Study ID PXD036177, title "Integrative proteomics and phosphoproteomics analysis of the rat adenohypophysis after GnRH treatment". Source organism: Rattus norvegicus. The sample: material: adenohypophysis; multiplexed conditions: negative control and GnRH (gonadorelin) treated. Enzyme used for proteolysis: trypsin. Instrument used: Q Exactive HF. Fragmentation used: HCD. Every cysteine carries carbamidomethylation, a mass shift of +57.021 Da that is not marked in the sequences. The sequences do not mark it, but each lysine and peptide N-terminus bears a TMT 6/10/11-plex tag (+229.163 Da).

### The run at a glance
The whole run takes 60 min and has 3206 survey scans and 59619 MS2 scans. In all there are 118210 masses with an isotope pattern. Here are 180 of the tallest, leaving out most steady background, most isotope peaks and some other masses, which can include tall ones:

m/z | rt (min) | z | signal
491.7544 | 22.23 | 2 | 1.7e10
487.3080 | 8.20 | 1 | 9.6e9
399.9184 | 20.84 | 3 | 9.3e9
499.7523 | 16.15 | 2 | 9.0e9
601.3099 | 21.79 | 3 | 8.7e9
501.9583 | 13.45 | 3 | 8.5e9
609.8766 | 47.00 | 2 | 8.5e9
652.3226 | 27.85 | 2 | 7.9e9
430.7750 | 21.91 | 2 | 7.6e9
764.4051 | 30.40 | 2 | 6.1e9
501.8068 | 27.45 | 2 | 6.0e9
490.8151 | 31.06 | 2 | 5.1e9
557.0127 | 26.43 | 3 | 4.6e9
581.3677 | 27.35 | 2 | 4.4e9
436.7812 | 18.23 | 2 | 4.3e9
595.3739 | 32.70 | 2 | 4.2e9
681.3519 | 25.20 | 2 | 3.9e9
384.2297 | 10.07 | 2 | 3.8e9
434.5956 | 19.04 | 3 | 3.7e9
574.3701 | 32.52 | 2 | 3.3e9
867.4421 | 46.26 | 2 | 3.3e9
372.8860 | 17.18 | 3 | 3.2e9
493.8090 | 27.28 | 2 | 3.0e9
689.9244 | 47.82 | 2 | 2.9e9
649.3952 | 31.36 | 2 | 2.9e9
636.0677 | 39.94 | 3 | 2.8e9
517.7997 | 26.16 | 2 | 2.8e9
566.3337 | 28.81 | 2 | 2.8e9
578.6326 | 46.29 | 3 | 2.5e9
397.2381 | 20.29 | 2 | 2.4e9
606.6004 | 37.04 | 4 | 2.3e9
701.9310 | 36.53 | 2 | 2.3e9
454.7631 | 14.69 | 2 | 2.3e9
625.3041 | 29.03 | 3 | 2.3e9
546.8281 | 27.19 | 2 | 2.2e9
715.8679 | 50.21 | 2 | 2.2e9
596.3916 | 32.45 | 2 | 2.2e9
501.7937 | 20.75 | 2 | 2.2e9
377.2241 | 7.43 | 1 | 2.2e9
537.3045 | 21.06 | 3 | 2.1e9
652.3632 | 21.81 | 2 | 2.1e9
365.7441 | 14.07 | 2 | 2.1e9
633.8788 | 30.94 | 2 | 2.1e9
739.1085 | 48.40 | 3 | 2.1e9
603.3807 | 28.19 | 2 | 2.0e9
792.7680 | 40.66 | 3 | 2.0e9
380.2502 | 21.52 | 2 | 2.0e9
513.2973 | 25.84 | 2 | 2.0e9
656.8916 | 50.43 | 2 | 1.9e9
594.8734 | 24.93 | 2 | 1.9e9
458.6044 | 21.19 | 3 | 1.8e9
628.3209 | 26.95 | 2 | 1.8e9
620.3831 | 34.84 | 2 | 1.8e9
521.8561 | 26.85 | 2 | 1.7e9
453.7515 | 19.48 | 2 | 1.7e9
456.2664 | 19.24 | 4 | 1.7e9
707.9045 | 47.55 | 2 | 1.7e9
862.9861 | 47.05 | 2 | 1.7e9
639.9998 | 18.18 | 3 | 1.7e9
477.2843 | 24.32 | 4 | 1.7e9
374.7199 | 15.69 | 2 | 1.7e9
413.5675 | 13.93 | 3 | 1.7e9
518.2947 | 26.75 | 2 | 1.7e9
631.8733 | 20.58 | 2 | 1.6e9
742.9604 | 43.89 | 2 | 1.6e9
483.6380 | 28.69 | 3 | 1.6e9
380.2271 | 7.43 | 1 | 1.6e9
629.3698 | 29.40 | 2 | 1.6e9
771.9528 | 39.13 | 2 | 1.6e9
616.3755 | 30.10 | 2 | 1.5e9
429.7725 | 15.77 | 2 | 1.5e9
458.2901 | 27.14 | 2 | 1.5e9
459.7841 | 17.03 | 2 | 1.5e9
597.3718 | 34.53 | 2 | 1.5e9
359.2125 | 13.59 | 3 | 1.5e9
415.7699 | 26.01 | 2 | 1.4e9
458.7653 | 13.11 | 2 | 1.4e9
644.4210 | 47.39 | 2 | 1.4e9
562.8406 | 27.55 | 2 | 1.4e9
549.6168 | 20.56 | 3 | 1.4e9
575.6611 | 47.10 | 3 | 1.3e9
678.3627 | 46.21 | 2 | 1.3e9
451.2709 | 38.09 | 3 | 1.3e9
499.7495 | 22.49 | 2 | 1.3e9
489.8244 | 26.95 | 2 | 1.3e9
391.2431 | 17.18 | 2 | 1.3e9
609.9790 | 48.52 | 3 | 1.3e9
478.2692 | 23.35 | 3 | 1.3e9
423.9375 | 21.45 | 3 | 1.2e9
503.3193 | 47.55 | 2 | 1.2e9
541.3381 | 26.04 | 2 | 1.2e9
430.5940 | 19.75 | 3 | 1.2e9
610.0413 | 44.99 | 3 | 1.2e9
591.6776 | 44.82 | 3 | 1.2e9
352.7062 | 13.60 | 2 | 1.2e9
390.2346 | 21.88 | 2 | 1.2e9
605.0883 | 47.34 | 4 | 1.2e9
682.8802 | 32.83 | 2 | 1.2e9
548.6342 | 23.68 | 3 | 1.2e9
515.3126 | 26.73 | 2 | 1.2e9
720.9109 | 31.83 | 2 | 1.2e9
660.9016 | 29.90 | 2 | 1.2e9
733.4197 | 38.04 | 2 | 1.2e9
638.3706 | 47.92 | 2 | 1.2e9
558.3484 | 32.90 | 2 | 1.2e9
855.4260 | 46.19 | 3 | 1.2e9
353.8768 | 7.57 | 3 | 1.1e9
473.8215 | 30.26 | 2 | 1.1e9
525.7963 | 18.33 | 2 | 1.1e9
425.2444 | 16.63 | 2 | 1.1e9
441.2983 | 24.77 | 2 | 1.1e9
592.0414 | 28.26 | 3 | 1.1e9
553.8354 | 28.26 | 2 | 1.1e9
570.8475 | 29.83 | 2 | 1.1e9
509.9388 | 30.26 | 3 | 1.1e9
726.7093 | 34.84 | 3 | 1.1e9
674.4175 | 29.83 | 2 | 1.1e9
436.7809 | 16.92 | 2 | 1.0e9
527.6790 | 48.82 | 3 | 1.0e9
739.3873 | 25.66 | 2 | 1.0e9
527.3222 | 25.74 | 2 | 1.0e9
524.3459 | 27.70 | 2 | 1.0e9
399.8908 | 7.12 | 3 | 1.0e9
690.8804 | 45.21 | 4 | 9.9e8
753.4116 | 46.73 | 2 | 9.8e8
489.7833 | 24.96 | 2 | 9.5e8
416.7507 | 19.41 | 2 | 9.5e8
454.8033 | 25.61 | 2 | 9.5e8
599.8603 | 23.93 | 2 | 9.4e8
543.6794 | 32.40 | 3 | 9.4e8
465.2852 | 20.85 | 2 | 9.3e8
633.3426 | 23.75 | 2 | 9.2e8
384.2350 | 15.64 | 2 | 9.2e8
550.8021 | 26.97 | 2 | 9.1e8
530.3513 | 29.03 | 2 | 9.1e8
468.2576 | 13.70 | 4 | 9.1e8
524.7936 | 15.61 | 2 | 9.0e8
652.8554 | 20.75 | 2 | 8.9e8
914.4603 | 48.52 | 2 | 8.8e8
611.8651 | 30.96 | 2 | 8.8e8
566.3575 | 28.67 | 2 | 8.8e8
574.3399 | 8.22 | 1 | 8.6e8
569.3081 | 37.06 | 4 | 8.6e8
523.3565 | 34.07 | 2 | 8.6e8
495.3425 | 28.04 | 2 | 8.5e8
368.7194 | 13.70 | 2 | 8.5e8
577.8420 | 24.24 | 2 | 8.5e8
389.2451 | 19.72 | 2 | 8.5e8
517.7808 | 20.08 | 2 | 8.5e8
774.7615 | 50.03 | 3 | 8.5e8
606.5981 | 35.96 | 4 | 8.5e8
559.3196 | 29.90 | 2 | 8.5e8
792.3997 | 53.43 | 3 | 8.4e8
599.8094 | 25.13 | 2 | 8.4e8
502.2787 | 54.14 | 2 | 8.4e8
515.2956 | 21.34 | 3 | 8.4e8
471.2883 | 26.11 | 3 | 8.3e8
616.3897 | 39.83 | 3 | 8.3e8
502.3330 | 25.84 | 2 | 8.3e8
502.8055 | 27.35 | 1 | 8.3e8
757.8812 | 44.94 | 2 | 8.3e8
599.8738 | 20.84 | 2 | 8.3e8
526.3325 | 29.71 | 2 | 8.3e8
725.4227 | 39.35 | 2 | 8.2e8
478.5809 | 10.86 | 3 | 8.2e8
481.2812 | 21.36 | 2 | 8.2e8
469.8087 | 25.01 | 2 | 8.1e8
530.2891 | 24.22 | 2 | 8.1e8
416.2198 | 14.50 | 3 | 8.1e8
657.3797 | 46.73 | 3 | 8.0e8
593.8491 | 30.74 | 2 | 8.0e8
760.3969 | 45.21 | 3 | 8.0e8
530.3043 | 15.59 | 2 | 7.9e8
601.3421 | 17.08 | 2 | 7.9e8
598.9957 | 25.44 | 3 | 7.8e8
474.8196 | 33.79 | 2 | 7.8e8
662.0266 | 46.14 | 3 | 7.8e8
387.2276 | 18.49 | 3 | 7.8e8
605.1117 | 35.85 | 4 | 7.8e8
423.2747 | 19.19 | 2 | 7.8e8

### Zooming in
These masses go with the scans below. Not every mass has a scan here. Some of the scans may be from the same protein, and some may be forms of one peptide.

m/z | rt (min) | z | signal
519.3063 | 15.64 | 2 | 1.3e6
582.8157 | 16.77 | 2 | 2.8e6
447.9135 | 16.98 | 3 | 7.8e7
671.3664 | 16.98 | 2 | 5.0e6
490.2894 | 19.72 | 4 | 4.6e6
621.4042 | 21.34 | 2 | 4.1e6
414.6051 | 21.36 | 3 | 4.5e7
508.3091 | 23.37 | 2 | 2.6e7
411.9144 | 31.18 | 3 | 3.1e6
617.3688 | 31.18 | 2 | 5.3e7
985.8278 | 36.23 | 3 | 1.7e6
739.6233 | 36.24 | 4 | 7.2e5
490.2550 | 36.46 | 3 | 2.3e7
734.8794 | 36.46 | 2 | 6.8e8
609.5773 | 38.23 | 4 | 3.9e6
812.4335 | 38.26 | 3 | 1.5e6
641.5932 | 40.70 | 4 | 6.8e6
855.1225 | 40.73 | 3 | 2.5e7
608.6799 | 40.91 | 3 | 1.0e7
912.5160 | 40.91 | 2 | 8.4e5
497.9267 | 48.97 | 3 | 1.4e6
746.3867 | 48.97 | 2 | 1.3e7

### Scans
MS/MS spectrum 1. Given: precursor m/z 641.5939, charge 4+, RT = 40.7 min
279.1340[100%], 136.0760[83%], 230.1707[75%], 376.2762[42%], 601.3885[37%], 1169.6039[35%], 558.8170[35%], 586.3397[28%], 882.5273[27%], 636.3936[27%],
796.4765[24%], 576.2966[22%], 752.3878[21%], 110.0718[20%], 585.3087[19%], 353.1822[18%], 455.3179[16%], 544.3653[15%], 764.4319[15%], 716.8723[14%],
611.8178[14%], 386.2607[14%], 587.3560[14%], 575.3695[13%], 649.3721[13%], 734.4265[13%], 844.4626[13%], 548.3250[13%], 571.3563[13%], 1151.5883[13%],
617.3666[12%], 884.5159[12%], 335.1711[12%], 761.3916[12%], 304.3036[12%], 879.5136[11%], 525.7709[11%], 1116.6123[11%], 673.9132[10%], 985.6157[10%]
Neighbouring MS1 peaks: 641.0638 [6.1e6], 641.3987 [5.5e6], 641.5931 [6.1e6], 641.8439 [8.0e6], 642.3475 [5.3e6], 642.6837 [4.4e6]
Fragment matches:
y2 +PY	279.1340
y3 +K	636.3936
y6 +GSV	879.5136
b6	844.4626
b9 +HST	1169.6039
b9(2+)	585.3087
b13(2+)	761.3916
b8-H2O(2+)	525.7709
b9-H2O	1151.5883
b9-H2O(2+)	576.2966
b12-H2O(2+)	716.8723
b13-H2O(2+)	752.3878
int(PPSA)	353.1822
int(KP)	455.3179
int(SVK)	544.3653
int(GSVK)	601.3885
immonium H	110.0718
immonium Y	136.0760
tag ion	230.1707
Proposed peptide: LSLEGDHSTPPSAYGSVKPY
Estimated confidence: 90%
Runners-up: nothing close

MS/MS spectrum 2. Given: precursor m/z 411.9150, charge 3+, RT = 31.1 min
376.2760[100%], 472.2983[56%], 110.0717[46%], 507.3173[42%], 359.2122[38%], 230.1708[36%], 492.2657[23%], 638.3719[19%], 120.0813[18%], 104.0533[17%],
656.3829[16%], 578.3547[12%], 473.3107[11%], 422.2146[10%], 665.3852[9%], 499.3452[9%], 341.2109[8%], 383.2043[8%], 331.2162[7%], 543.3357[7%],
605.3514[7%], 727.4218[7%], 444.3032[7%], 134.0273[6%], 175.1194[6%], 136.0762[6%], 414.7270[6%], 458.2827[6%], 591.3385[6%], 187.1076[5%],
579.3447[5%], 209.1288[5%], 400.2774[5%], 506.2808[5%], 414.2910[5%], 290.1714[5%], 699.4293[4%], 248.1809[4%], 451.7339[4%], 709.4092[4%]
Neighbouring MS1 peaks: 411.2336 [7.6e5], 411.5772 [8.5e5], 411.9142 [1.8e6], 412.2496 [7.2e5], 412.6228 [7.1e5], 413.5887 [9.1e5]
Fragment matches:
y1 +K	376.2760
y2 +M	507.3173
y3 +A	578.3547
y4 +S	665.3852
b1 +E	359.2122
b2 +L	472.2983
b4 +PS	656.3829
b5 +A	727.4218
b4-H2O	638.3719
b5-H2O	709.4092
a1	331.2162
a2	444.3032
a5	699.4293
immonium M	104.0533
tag ion	230.1708
Proposed peptide: ELPSAMK
Estimated confidence: 99%
Runners-up: nothing close

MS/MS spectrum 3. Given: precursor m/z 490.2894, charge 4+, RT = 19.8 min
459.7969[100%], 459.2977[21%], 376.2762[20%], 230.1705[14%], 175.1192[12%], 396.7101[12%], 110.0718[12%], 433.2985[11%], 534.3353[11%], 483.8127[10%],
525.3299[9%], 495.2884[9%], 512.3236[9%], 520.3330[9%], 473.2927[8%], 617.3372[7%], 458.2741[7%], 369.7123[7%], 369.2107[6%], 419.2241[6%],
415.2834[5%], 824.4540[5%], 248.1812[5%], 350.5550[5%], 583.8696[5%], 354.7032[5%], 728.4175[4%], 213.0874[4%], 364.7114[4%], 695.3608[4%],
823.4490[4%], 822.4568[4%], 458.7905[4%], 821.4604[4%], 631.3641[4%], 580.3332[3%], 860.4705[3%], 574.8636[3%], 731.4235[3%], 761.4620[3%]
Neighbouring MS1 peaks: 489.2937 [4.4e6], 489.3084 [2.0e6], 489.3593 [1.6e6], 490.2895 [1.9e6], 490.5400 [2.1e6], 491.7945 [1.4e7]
Fragment matches:
y1 +K	376.2762
y2 +G	433.2985
y3 +M[+15.9949]	580.3332
y4 +D	695.3608
y5(2+) +P	396.7101
b3(2+) +KEI	415.2834
b4(2+) +H	483.8127
b5(2+) +T	534.3353
b6(2+) +V	583.8696
y4-CH4SO	631.3641
y5-CH4SO	728.4175
y5-CH4SO(2+)	364.7114
b5-H2O(2+)	525.3299
b6-H2O(2+)	574.8636
immonium H	110.0718
tag ion	230.1705
Proposed peptide: KEIHTVPDM[+15.9949]GK
Estimated confidence: 99%
Runners-up: nothing close

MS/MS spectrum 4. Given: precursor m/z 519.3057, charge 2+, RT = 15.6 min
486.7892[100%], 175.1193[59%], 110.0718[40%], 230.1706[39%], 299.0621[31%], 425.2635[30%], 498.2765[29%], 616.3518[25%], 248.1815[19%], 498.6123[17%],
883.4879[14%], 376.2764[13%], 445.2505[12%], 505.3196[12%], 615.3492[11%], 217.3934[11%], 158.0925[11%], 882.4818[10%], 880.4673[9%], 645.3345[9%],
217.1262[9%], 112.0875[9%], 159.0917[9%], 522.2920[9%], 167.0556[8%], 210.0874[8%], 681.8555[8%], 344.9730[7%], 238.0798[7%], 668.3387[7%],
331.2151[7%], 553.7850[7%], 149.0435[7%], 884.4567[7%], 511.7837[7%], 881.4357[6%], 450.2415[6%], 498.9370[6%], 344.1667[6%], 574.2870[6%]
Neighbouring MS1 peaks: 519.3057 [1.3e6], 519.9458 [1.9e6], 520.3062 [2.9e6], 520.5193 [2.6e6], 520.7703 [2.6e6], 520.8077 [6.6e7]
Fragment matches: nothing assigned
Proposed peptide: none found

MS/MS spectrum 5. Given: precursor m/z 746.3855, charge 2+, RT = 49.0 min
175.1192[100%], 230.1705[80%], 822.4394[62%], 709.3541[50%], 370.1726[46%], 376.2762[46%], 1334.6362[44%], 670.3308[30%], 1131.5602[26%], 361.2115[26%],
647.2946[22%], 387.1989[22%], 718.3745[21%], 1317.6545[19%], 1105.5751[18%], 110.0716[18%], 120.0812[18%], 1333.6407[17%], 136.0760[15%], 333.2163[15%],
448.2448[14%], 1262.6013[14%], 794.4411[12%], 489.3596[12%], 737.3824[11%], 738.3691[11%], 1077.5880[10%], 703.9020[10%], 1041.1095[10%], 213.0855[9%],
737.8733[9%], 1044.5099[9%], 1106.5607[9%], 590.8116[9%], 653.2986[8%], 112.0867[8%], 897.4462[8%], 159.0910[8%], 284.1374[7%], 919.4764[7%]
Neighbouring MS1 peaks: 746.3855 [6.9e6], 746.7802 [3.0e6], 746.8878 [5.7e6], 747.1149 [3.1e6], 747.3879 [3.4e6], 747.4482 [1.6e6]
Fragment matches:
y1 +R	175.1192
y3 +PD	387.1989
y5 +PW	670.3308
y9	1131.5602
b1 +M	361.2115
b2 +S	448.2448
b4 +FN	709.3541
b5 +L	822.4394
b7 +PW	1105.5751
b9 +PD	1317.6545
y3-NH3	370.1726
y5-NH3	653.2986
a1	333.2163
a5	794.4411
precursor-H2O(2+)	737.3824
precursor-NH3(2+)	737.8733
int(PD)	213.0855
int(PW)	284.1374
immonium R-NH3	112.0867
immonium F	120.0812
immonium W	159.0910
tag ion	230.1705
precursor-NH3(2+) 13C	738.3691
Proposed peptide: MSFNLPWPDR
Estimated confidence: 99%
Runners-up: nothing close

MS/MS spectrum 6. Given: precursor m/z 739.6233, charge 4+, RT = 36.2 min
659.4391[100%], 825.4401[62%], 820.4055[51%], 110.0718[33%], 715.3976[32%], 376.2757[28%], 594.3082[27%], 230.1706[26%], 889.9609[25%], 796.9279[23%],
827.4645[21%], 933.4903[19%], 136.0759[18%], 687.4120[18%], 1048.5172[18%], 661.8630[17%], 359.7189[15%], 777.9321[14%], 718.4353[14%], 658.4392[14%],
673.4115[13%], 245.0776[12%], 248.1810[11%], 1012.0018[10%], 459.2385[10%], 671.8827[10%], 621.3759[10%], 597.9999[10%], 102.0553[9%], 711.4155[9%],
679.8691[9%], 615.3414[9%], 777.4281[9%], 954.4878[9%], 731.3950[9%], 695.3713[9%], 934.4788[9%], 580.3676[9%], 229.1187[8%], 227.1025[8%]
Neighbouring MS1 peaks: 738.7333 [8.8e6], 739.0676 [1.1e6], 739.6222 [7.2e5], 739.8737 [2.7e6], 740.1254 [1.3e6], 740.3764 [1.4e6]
Fragment matches:
y1 +K	376.2757
y4 +GST	621.3759
y5 +P	718.4353
y5(2+)	359.7189
y9(2+)	615.3414
y10(2+) +I	671.8827
y11(2+) +S	715.3976
y12(2+) +Y	796.9279
y13(2+) +G	825.4401
y14(2+) +E	889.9609
y15(2+) +E	954.4878
y16(2+) +D	1012.0018
b3 +YNS	594.3082
b5 +PE	820.4055
b6 +L	933.4903
b7 +D	1048.5172
int(PE)	227.1025
int(LD)	229.1187
int(DE)	245.0776
immonium E	102.0553
immonium Y	136.0759
tag ion	230.1706
Proposed peptide: YNSPELDEEGYSIRPEEPGSTK
Estimated confidence: 99%
Runners-up: nothing close

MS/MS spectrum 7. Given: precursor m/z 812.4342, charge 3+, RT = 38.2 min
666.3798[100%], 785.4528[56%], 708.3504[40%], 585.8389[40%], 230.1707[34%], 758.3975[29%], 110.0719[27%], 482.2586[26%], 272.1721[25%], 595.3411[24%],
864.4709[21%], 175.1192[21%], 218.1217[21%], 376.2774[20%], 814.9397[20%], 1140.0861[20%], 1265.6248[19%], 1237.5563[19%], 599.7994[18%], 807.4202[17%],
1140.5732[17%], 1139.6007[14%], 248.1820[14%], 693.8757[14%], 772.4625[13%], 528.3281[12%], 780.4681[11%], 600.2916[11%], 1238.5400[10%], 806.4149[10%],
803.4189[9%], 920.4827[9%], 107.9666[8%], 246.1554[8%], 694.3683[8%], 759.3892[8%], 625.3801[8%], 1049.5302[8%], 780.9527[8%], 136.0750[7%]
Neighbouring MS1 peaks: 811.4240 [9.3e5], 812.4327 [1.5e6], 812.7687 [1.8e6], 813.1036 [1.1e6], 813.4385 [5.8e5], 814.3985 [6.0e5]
Fragment matches:
y1 +R	175.1192
y5	708.3504
y6 +V	807.4202
y10	1265.6248
b5(2+)	528.3281
b6(2+) +D	585.8389
b8(2+) +SE	693.8757
b9(2+) +E	758.3975
b10(2+) +L	814.9397
b11(2+) +V	864.4709
immonium H	110.0719
immonium Y	136.0750
tag ion	230.1707
Proposed peptide: SKPFHDSEELVPLCYR
Estimated confidence: 90%
Runners-up: nothing close

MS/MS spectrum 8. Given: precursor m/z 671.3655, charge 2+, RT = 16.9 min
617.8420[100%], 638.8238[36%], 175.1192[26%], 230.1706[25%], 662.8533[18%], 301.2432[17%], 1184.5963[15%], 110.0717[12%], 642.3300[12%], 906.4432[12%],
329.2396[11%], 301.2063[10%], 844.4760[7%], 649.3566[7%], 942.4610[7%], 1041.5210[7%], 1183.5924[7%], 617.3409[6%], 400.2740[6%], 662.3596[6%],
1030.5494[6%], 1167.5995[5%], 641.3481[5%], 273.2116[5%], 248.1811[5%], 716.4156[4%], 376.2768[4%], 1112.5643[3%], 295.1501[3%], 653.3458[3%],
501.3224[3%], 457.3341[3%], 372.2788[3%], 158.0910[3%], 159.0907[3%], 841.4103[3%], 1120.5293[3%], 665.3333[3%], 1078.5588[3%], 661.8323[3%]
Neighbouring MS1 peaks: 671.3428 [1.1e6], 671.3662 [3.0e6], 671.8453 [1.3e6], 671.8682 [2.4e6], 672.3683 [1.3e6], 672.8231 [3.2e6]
Fragment matches:
y1 +R	175.1192
y6	841.4103
y7 +T	942.4610
y8 +V	1041.5210
b1 +A	301.2063
b2 +V	400.2740
b3 +T	501.3224
b5 +TN	716.4156
b6 +Q	844.4760
b7 +W	1030.5494
b8 +H	1167.5995
y1-NH3	158.0910
y2-NH3	295.1501
a1	273.2116
a2	372.2788
precursor-H2O(2+)	662.3596
precursor-NH3(2+)	662.8533
immonium H	110.0717
immonium W	159.0907
tag ion	230.1706
Proposed peptide: AVTTNQWHR
Estimated confidence: 99%
Runners-up: nothing close

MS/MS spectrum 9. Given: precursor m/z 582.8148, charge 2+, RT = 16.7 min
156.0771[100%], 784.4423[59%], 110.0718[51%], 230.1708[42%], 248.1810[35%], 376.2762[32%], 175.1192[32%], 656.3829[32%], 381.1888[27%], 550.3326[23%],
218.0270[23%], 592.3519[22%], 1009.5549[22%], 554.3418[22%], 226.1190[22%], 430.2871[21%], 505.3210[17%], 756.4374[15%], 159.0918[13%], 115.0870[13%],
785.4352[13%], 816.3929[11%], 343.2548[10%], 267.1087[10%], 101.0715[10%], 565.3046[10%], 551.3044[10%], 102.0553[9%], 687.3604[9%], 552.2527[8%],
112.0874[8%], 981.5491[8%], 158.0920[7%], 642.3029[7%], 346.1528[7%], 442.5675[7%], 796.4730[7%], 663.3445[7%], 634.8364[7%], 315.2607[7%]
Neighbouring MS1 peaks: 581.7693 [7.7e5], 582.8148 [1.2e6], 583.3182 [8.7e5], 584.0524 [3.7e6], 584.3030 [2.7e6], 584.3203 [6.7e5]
Fragment matches:
y1 +H	156.0771
y3 +PQ	381.1888
b1 +I	343.2548
b2 +S	430.2871
b4 +PE	656.3829
b5 +Q	784.4423
b7 +PQ	1009.5549
y2-NH3	267.1087
a1	315.2607
int(QP)	226.1190
immonium Q	101.0715
immonium E	102.0553
immonium H	110.0718
tag ion	230.1708
Proposed peptide: ISPEQPQH
Estimated confidence: 95%
Runners-up: nothing close

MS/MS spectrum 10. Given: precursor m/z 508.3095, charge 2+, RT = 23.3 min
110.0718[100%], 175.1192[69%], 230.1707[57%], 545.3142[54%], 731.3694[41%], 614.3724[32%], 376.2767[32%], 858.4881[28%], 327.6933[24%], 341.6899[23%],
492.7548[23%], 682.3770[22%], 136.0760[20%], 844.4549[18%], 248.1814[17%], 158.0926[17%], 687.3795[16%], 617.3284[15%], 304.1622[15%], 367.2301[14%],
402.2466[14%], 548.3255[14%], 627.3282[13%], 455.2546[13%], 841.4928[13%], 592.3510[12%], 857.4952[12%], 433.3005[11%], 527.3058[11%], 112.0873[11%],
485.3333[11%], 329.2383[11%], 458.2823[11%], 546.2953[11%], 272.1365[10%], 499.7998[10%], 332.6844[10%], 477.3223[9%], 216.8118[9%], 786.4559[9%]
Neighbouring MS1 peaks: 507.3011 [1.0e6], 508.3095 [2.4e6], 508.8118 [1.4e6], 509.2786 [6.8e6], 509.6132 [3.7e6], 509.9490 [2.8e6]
Fragment matches:
y1 +R	175.1192
y3 +IN	402.2466
y6 +GVE	687.3795
b1 +V	329.2383
b3 +GV	485.3333
b4 +E	614.3724
b6 +IN	841.4928
y1-NH3	158.0926
y2-NH3	272.1365
precursor-NH3(2+)	499.7998
immonium R-NH3	112.0873
tag ion	230.1707
Proposed peptide: VGVEINR
Estimated confidence: 85%
Runners-up: nothing close
Probable co-eluting peptide: EVSHLNALEER (3+), giving y2 304.1622, b2 458.2823, b3 545.3142, y5 617.3284, b4 682.3770, y6 731.3694, y7 844.4549

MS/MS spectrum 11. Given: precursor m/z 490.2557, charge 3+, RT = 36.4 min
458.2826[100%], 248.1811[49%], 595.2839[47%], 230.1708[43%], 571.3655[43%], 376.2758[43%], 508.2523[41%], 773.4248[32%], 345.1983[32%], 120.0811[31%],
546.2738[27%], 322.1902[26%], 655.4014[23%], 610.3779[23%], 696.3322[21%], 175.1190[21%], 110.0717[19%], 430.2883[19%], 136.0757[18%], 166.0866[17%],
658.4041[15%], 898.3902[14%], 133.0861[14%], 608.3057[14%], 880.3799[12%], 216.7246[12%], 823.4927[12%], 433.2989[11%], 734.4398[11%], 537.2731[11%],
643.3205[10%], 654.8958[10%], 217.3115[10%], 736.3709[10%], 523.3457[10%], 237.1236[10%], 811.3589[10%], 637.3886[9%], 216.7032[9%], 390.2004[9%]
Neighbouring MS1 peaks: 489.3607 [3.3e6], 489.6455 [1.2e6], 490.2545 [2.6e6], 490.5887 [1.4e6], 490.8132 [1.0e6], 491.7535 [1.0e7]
Fragment matches:
y1 +R	175.1190
y2 +F	322.1902
y4 +GE	508.2523
y5 +S	595.2839
y6 +T	696.3322
y7 +D	811.3589
y8 +S	898.3902
b1 +D	345.1983
b2 +I	458.2826
b3 +I	571.3655
b4 +S	658.4041
b5 +D	773.4248
y8-H2O	880.3799
a2	430.2883
immonium F	120.0811
tag ion	230.1708
Proposed peptide: DIISDTSGEFR
Estimated confidence: 99%
Runners-up: nothing close

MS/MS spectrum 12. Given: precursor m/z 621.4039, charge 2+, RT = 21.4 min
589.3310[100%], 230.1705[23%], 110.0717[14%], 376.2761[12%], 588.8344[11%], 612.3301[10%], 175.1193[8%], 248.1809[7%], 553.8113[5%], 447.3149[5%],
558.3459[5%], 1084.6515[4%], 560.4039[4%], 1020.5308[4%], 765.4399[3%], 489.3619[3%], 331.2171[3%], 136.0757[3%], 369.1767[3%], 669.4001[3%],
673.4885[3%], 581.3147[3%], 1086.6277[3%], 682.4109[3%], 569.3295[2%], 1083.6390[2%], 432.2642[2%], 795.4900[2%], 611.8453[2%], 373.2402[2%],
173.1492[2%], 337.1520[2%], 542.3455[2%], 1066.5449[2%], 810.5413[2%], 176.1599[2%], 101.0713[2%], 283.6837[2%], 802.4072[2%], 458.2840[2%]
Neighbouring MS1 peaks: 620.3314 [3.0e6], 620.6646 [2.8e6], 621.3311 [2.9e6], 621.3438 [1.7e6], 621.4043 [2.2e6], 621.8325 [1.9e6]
Fragment matches:
y1 +K	376.2761
y2 +A	447.3149
y3 +I	560.4039
y4 +L	673.4885
y5 +H	810.5413
b1 +T	331.2171
b2 +T	432.2642
b3 +H	569.3295
b4 +L	682.4109
b5 +I	795.4900
immonium H	110.0717
tag ion	230.1705
Proposed peptide: TTHLIAK
Estimated confidence: 90%
Runners-up: TTHLLAK (prob. 5%)

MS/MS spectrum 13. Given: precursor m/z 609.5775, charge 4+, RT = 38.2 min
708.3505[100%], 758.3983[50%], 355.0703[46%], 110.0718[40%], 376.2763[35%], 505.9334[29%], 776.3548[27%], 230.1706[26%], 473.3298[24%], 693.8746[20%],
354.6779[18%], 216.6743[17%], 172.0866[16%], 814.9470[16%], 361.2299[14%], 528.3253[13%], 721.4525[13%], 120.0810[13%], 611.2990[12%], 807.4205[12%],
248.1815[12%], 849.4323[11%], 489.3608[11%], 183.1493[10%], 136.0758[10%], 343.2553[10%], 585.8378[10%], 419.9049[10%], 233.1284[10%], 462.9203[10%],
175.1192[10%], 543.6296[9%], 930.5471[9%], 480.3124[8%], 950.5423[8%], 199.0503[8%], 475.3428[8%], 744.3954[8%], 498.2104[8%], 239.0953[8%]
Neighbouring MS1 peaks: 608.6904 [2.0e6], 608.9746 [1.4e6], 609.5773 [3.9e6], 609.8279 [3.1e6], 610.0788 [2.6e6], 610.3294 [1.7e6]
Same neutral mass as scan 7, at another charge and at about the same time. The peaks in common include that scan's b5(2+), b6(2+), b8(2+), b9(2+), b10(2+), y1, y5 and y6.
Fragment matches:
y1 +R	175.1192
y3 +CY	498.2104
y4 +L	611.2990
y5 +P	708.3505
y5(2+)	354.6779
y6 +V	807.4205
b5(2+)	528.3253
b6(2+) +D	585.8378
b7(3+) +S	419.9049
b8(2+) +E	693.8746
b8(3+)	462.9203
b9(2+) +E	758.3983
b9(3+)	505.9334
b10(2+) +L	814.9470
b10(3+)	543.6296
immonium H	110.0718
immonium F	120.0810
immonium Y	136.0758
tag ion	230.1706
Proposed peptide: SKPFHDSEELVPLCYR
Estimated confidence: 99%
Runners-up: nothing close

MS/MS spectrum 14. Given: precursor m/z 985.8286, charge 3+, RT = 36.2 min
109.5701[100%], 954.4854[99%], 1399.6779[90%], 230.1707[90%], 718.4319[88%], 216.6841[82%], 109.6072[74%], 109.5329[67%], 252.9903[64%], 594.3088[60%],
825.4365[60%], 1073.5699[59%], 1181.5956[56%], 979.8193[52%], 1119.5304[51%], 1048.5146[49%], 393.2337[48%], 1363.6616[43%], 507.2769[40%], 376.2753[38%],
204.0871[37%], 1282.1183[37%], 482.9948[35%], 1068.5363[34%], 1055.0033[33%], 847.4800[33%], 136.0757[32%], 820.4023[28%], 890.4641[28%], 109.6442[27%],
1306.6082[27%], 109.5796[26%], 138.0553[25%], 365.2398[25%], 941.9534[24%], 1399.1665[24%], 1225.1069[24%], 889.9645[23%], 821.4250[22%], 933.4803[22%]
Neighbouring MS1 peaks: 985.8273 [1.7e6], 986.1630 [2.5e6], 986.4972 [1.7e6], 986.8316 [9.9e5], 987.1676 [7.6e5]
Same neutral mass as scan 6, in a different charge state and at about the same time. Shared peaks include that scan's b5, b6, b7, y1, y5, y13(2+), y14(2+) and y15(2+).
Fragment matches:
y1 +K	376.2753
y5	718.4319
y6 +E	847.4800
y8 +PE	1073.5699
y13(2+)	825.4365
y14(2+) +E	889.9645
y15(2+) +E	954.4854
y17(2+) +LD	1068.5363
y19(2+) +PE	1181.5956
y20(2+) +S	1225.1069
y21(2+) +N	1282.1183
b1 +Y	393.2337
b2 +N	507.2769
b3 +S	594.3088
b5 +PE	820.4023
b6 +L	933.4803
b7 +D	1048.5146
b9 +EE	1306.6082
b14(2+)	941.9534
b16(2+) +PE	1055.0033
b17(2+) +E	1119.5304
a1	365.2398
precursor-H2O(3+)	979.8193
immonium Y	136.0757
tag ion	230.1707
y14(2+) 13C	890.4641
Proposed peptide: YNSPELDEEGYSIRPEEPGSTK
Estimated confidence: 99%
Runners-up: nothing close

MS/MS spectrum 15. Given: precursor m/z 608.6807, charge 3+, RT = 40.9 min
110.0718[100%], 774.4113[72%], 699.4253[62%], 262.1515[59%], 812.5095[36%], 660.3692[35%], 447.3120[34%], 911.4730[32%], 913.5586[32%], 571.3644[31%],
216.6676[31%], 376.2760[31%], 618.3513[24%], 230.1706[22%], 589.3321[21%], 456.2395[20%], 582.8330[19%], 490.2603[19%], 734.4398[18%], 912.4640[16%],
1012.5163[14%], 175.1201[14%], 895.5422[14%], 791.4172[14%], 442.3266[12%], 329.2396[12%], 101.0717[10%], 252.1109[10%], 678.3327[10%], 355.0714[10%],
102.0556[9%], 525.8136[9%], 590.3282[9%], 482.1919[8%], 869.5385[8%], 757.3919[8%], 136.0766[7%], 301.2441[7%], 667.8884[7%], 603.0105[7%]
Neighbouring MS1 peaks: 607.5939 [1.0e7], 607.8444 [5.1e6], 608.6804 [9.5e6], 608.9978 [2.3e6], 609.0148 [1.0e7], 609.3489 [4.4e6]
Fragment matches:
y1 +R	175.1201
y2 +S	262.1515
y4 +VE	490.2603
y5 +V	589.3321
y6 +A	660.3692
y7 +N	774.4113
y8 +H	911.4730
y8(2+)	456.2395
y9 +T	1012.5163
b1 +V	329.2396
b2 +L	442.3266
b3 +E	571.3644
b4 +Q	699.4253
b5 +L	812.5095
b6 +T	913.5586
b7(2+) +H	525.8136
b8(2+) +N	582.8330
b9(2+) +A	618.3513
b10(2+) +V	667.8884
y7-NH3	757.3919
b6-H2O	895.5422
a1	301.2441
int(HN)	252.1109
immonium Q	101.0717
immonium E	102.0556
immonium H	110.0718
tag ion	230.1706
Proposed peptide: VLEQLTHNAVVESR
Estimated confidence: 99%
Runners-up: nothing close

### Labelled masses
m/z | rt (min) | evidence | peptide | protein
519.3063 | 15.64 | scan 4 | no label | -
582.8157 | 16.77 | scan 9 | ISPEQPQH | Sec23ip
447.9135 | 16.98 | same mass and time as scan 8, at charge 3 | AVTTNQWHR | Sec23ip
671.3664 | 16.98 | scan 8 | AVTTNQWHR | Sec23ip
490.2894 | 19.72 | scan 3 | KEIHTVPDM[+15.9949]GK | Ptpa
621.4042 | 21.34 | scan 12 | TTHLIAK | Psmd12
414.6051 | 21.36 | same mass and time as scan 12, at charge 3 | TTHLIAK | Psmd12
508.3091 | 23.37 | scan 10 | VGVEINR | Sec23ip
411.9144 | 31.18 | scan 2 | ELPSAMK | Anxa2
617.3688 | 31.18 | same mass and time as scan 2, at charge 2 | ELPSAMK | Anxa2
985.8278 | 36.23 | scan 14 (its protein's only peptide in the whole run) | YNSPELDEEGYSIRPEEPGSTK | Sgip1 (rests on one peptide)
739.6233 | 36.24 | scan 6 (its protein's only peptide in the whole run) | YNSPELDEEGYSIRPEEPGSTK | Sgip1 (rests on one peptide)
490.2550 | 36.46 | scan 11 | DIISDTSGEFR | Anxa2
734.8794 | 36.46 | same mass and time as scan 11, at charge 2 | DIISDTSGEFR | Anxa2
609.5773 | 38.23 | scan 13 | SKPFHDSEELVPLCYR | Ift122
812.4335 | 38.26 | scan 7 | SKPFHDSEELVPLCYR | Ift122
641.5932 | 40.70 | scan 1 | LSLEGDHSTPPSAYGSVKPY | Anxa2
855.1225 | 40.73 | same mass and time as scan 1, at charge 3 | LSLEGDHSTPPSAYGSVKPY | Anxa2
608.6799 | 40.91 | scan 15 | VLEQLTHNAVVESR | Ift122
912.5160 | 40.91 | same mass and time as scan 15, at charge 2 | VLEQLTHNAVVESR | Ift122
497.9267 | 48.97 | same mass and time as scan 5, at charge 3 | MSFNLPWPDR | Tbc1d23
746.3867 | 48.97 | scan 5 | MSFNLPWPDR | Tbc1d23

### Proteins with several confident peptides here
- Scans 1, 2 and 11: 3 peptides of Annexin A2 (Anxa2, Q07936). These scans cover residues 11-30, 82-88 and 158-168 of its 339 residues.
- Scans 7, 13 and 15: 2 peptides of Intraflagellar transport protein 122 homolog (Ift122, A0ABK0LHF1). These scans cover residues 908-921 and 1055-1070 of its 1252 residues.
- Scans 8, 9 and 10: 3 peptides of SEC23-interacting protein (Sec23ip, A6IA18). These scans cover residues 370-378, 552-558 and 998-1005 of its 1005 residues.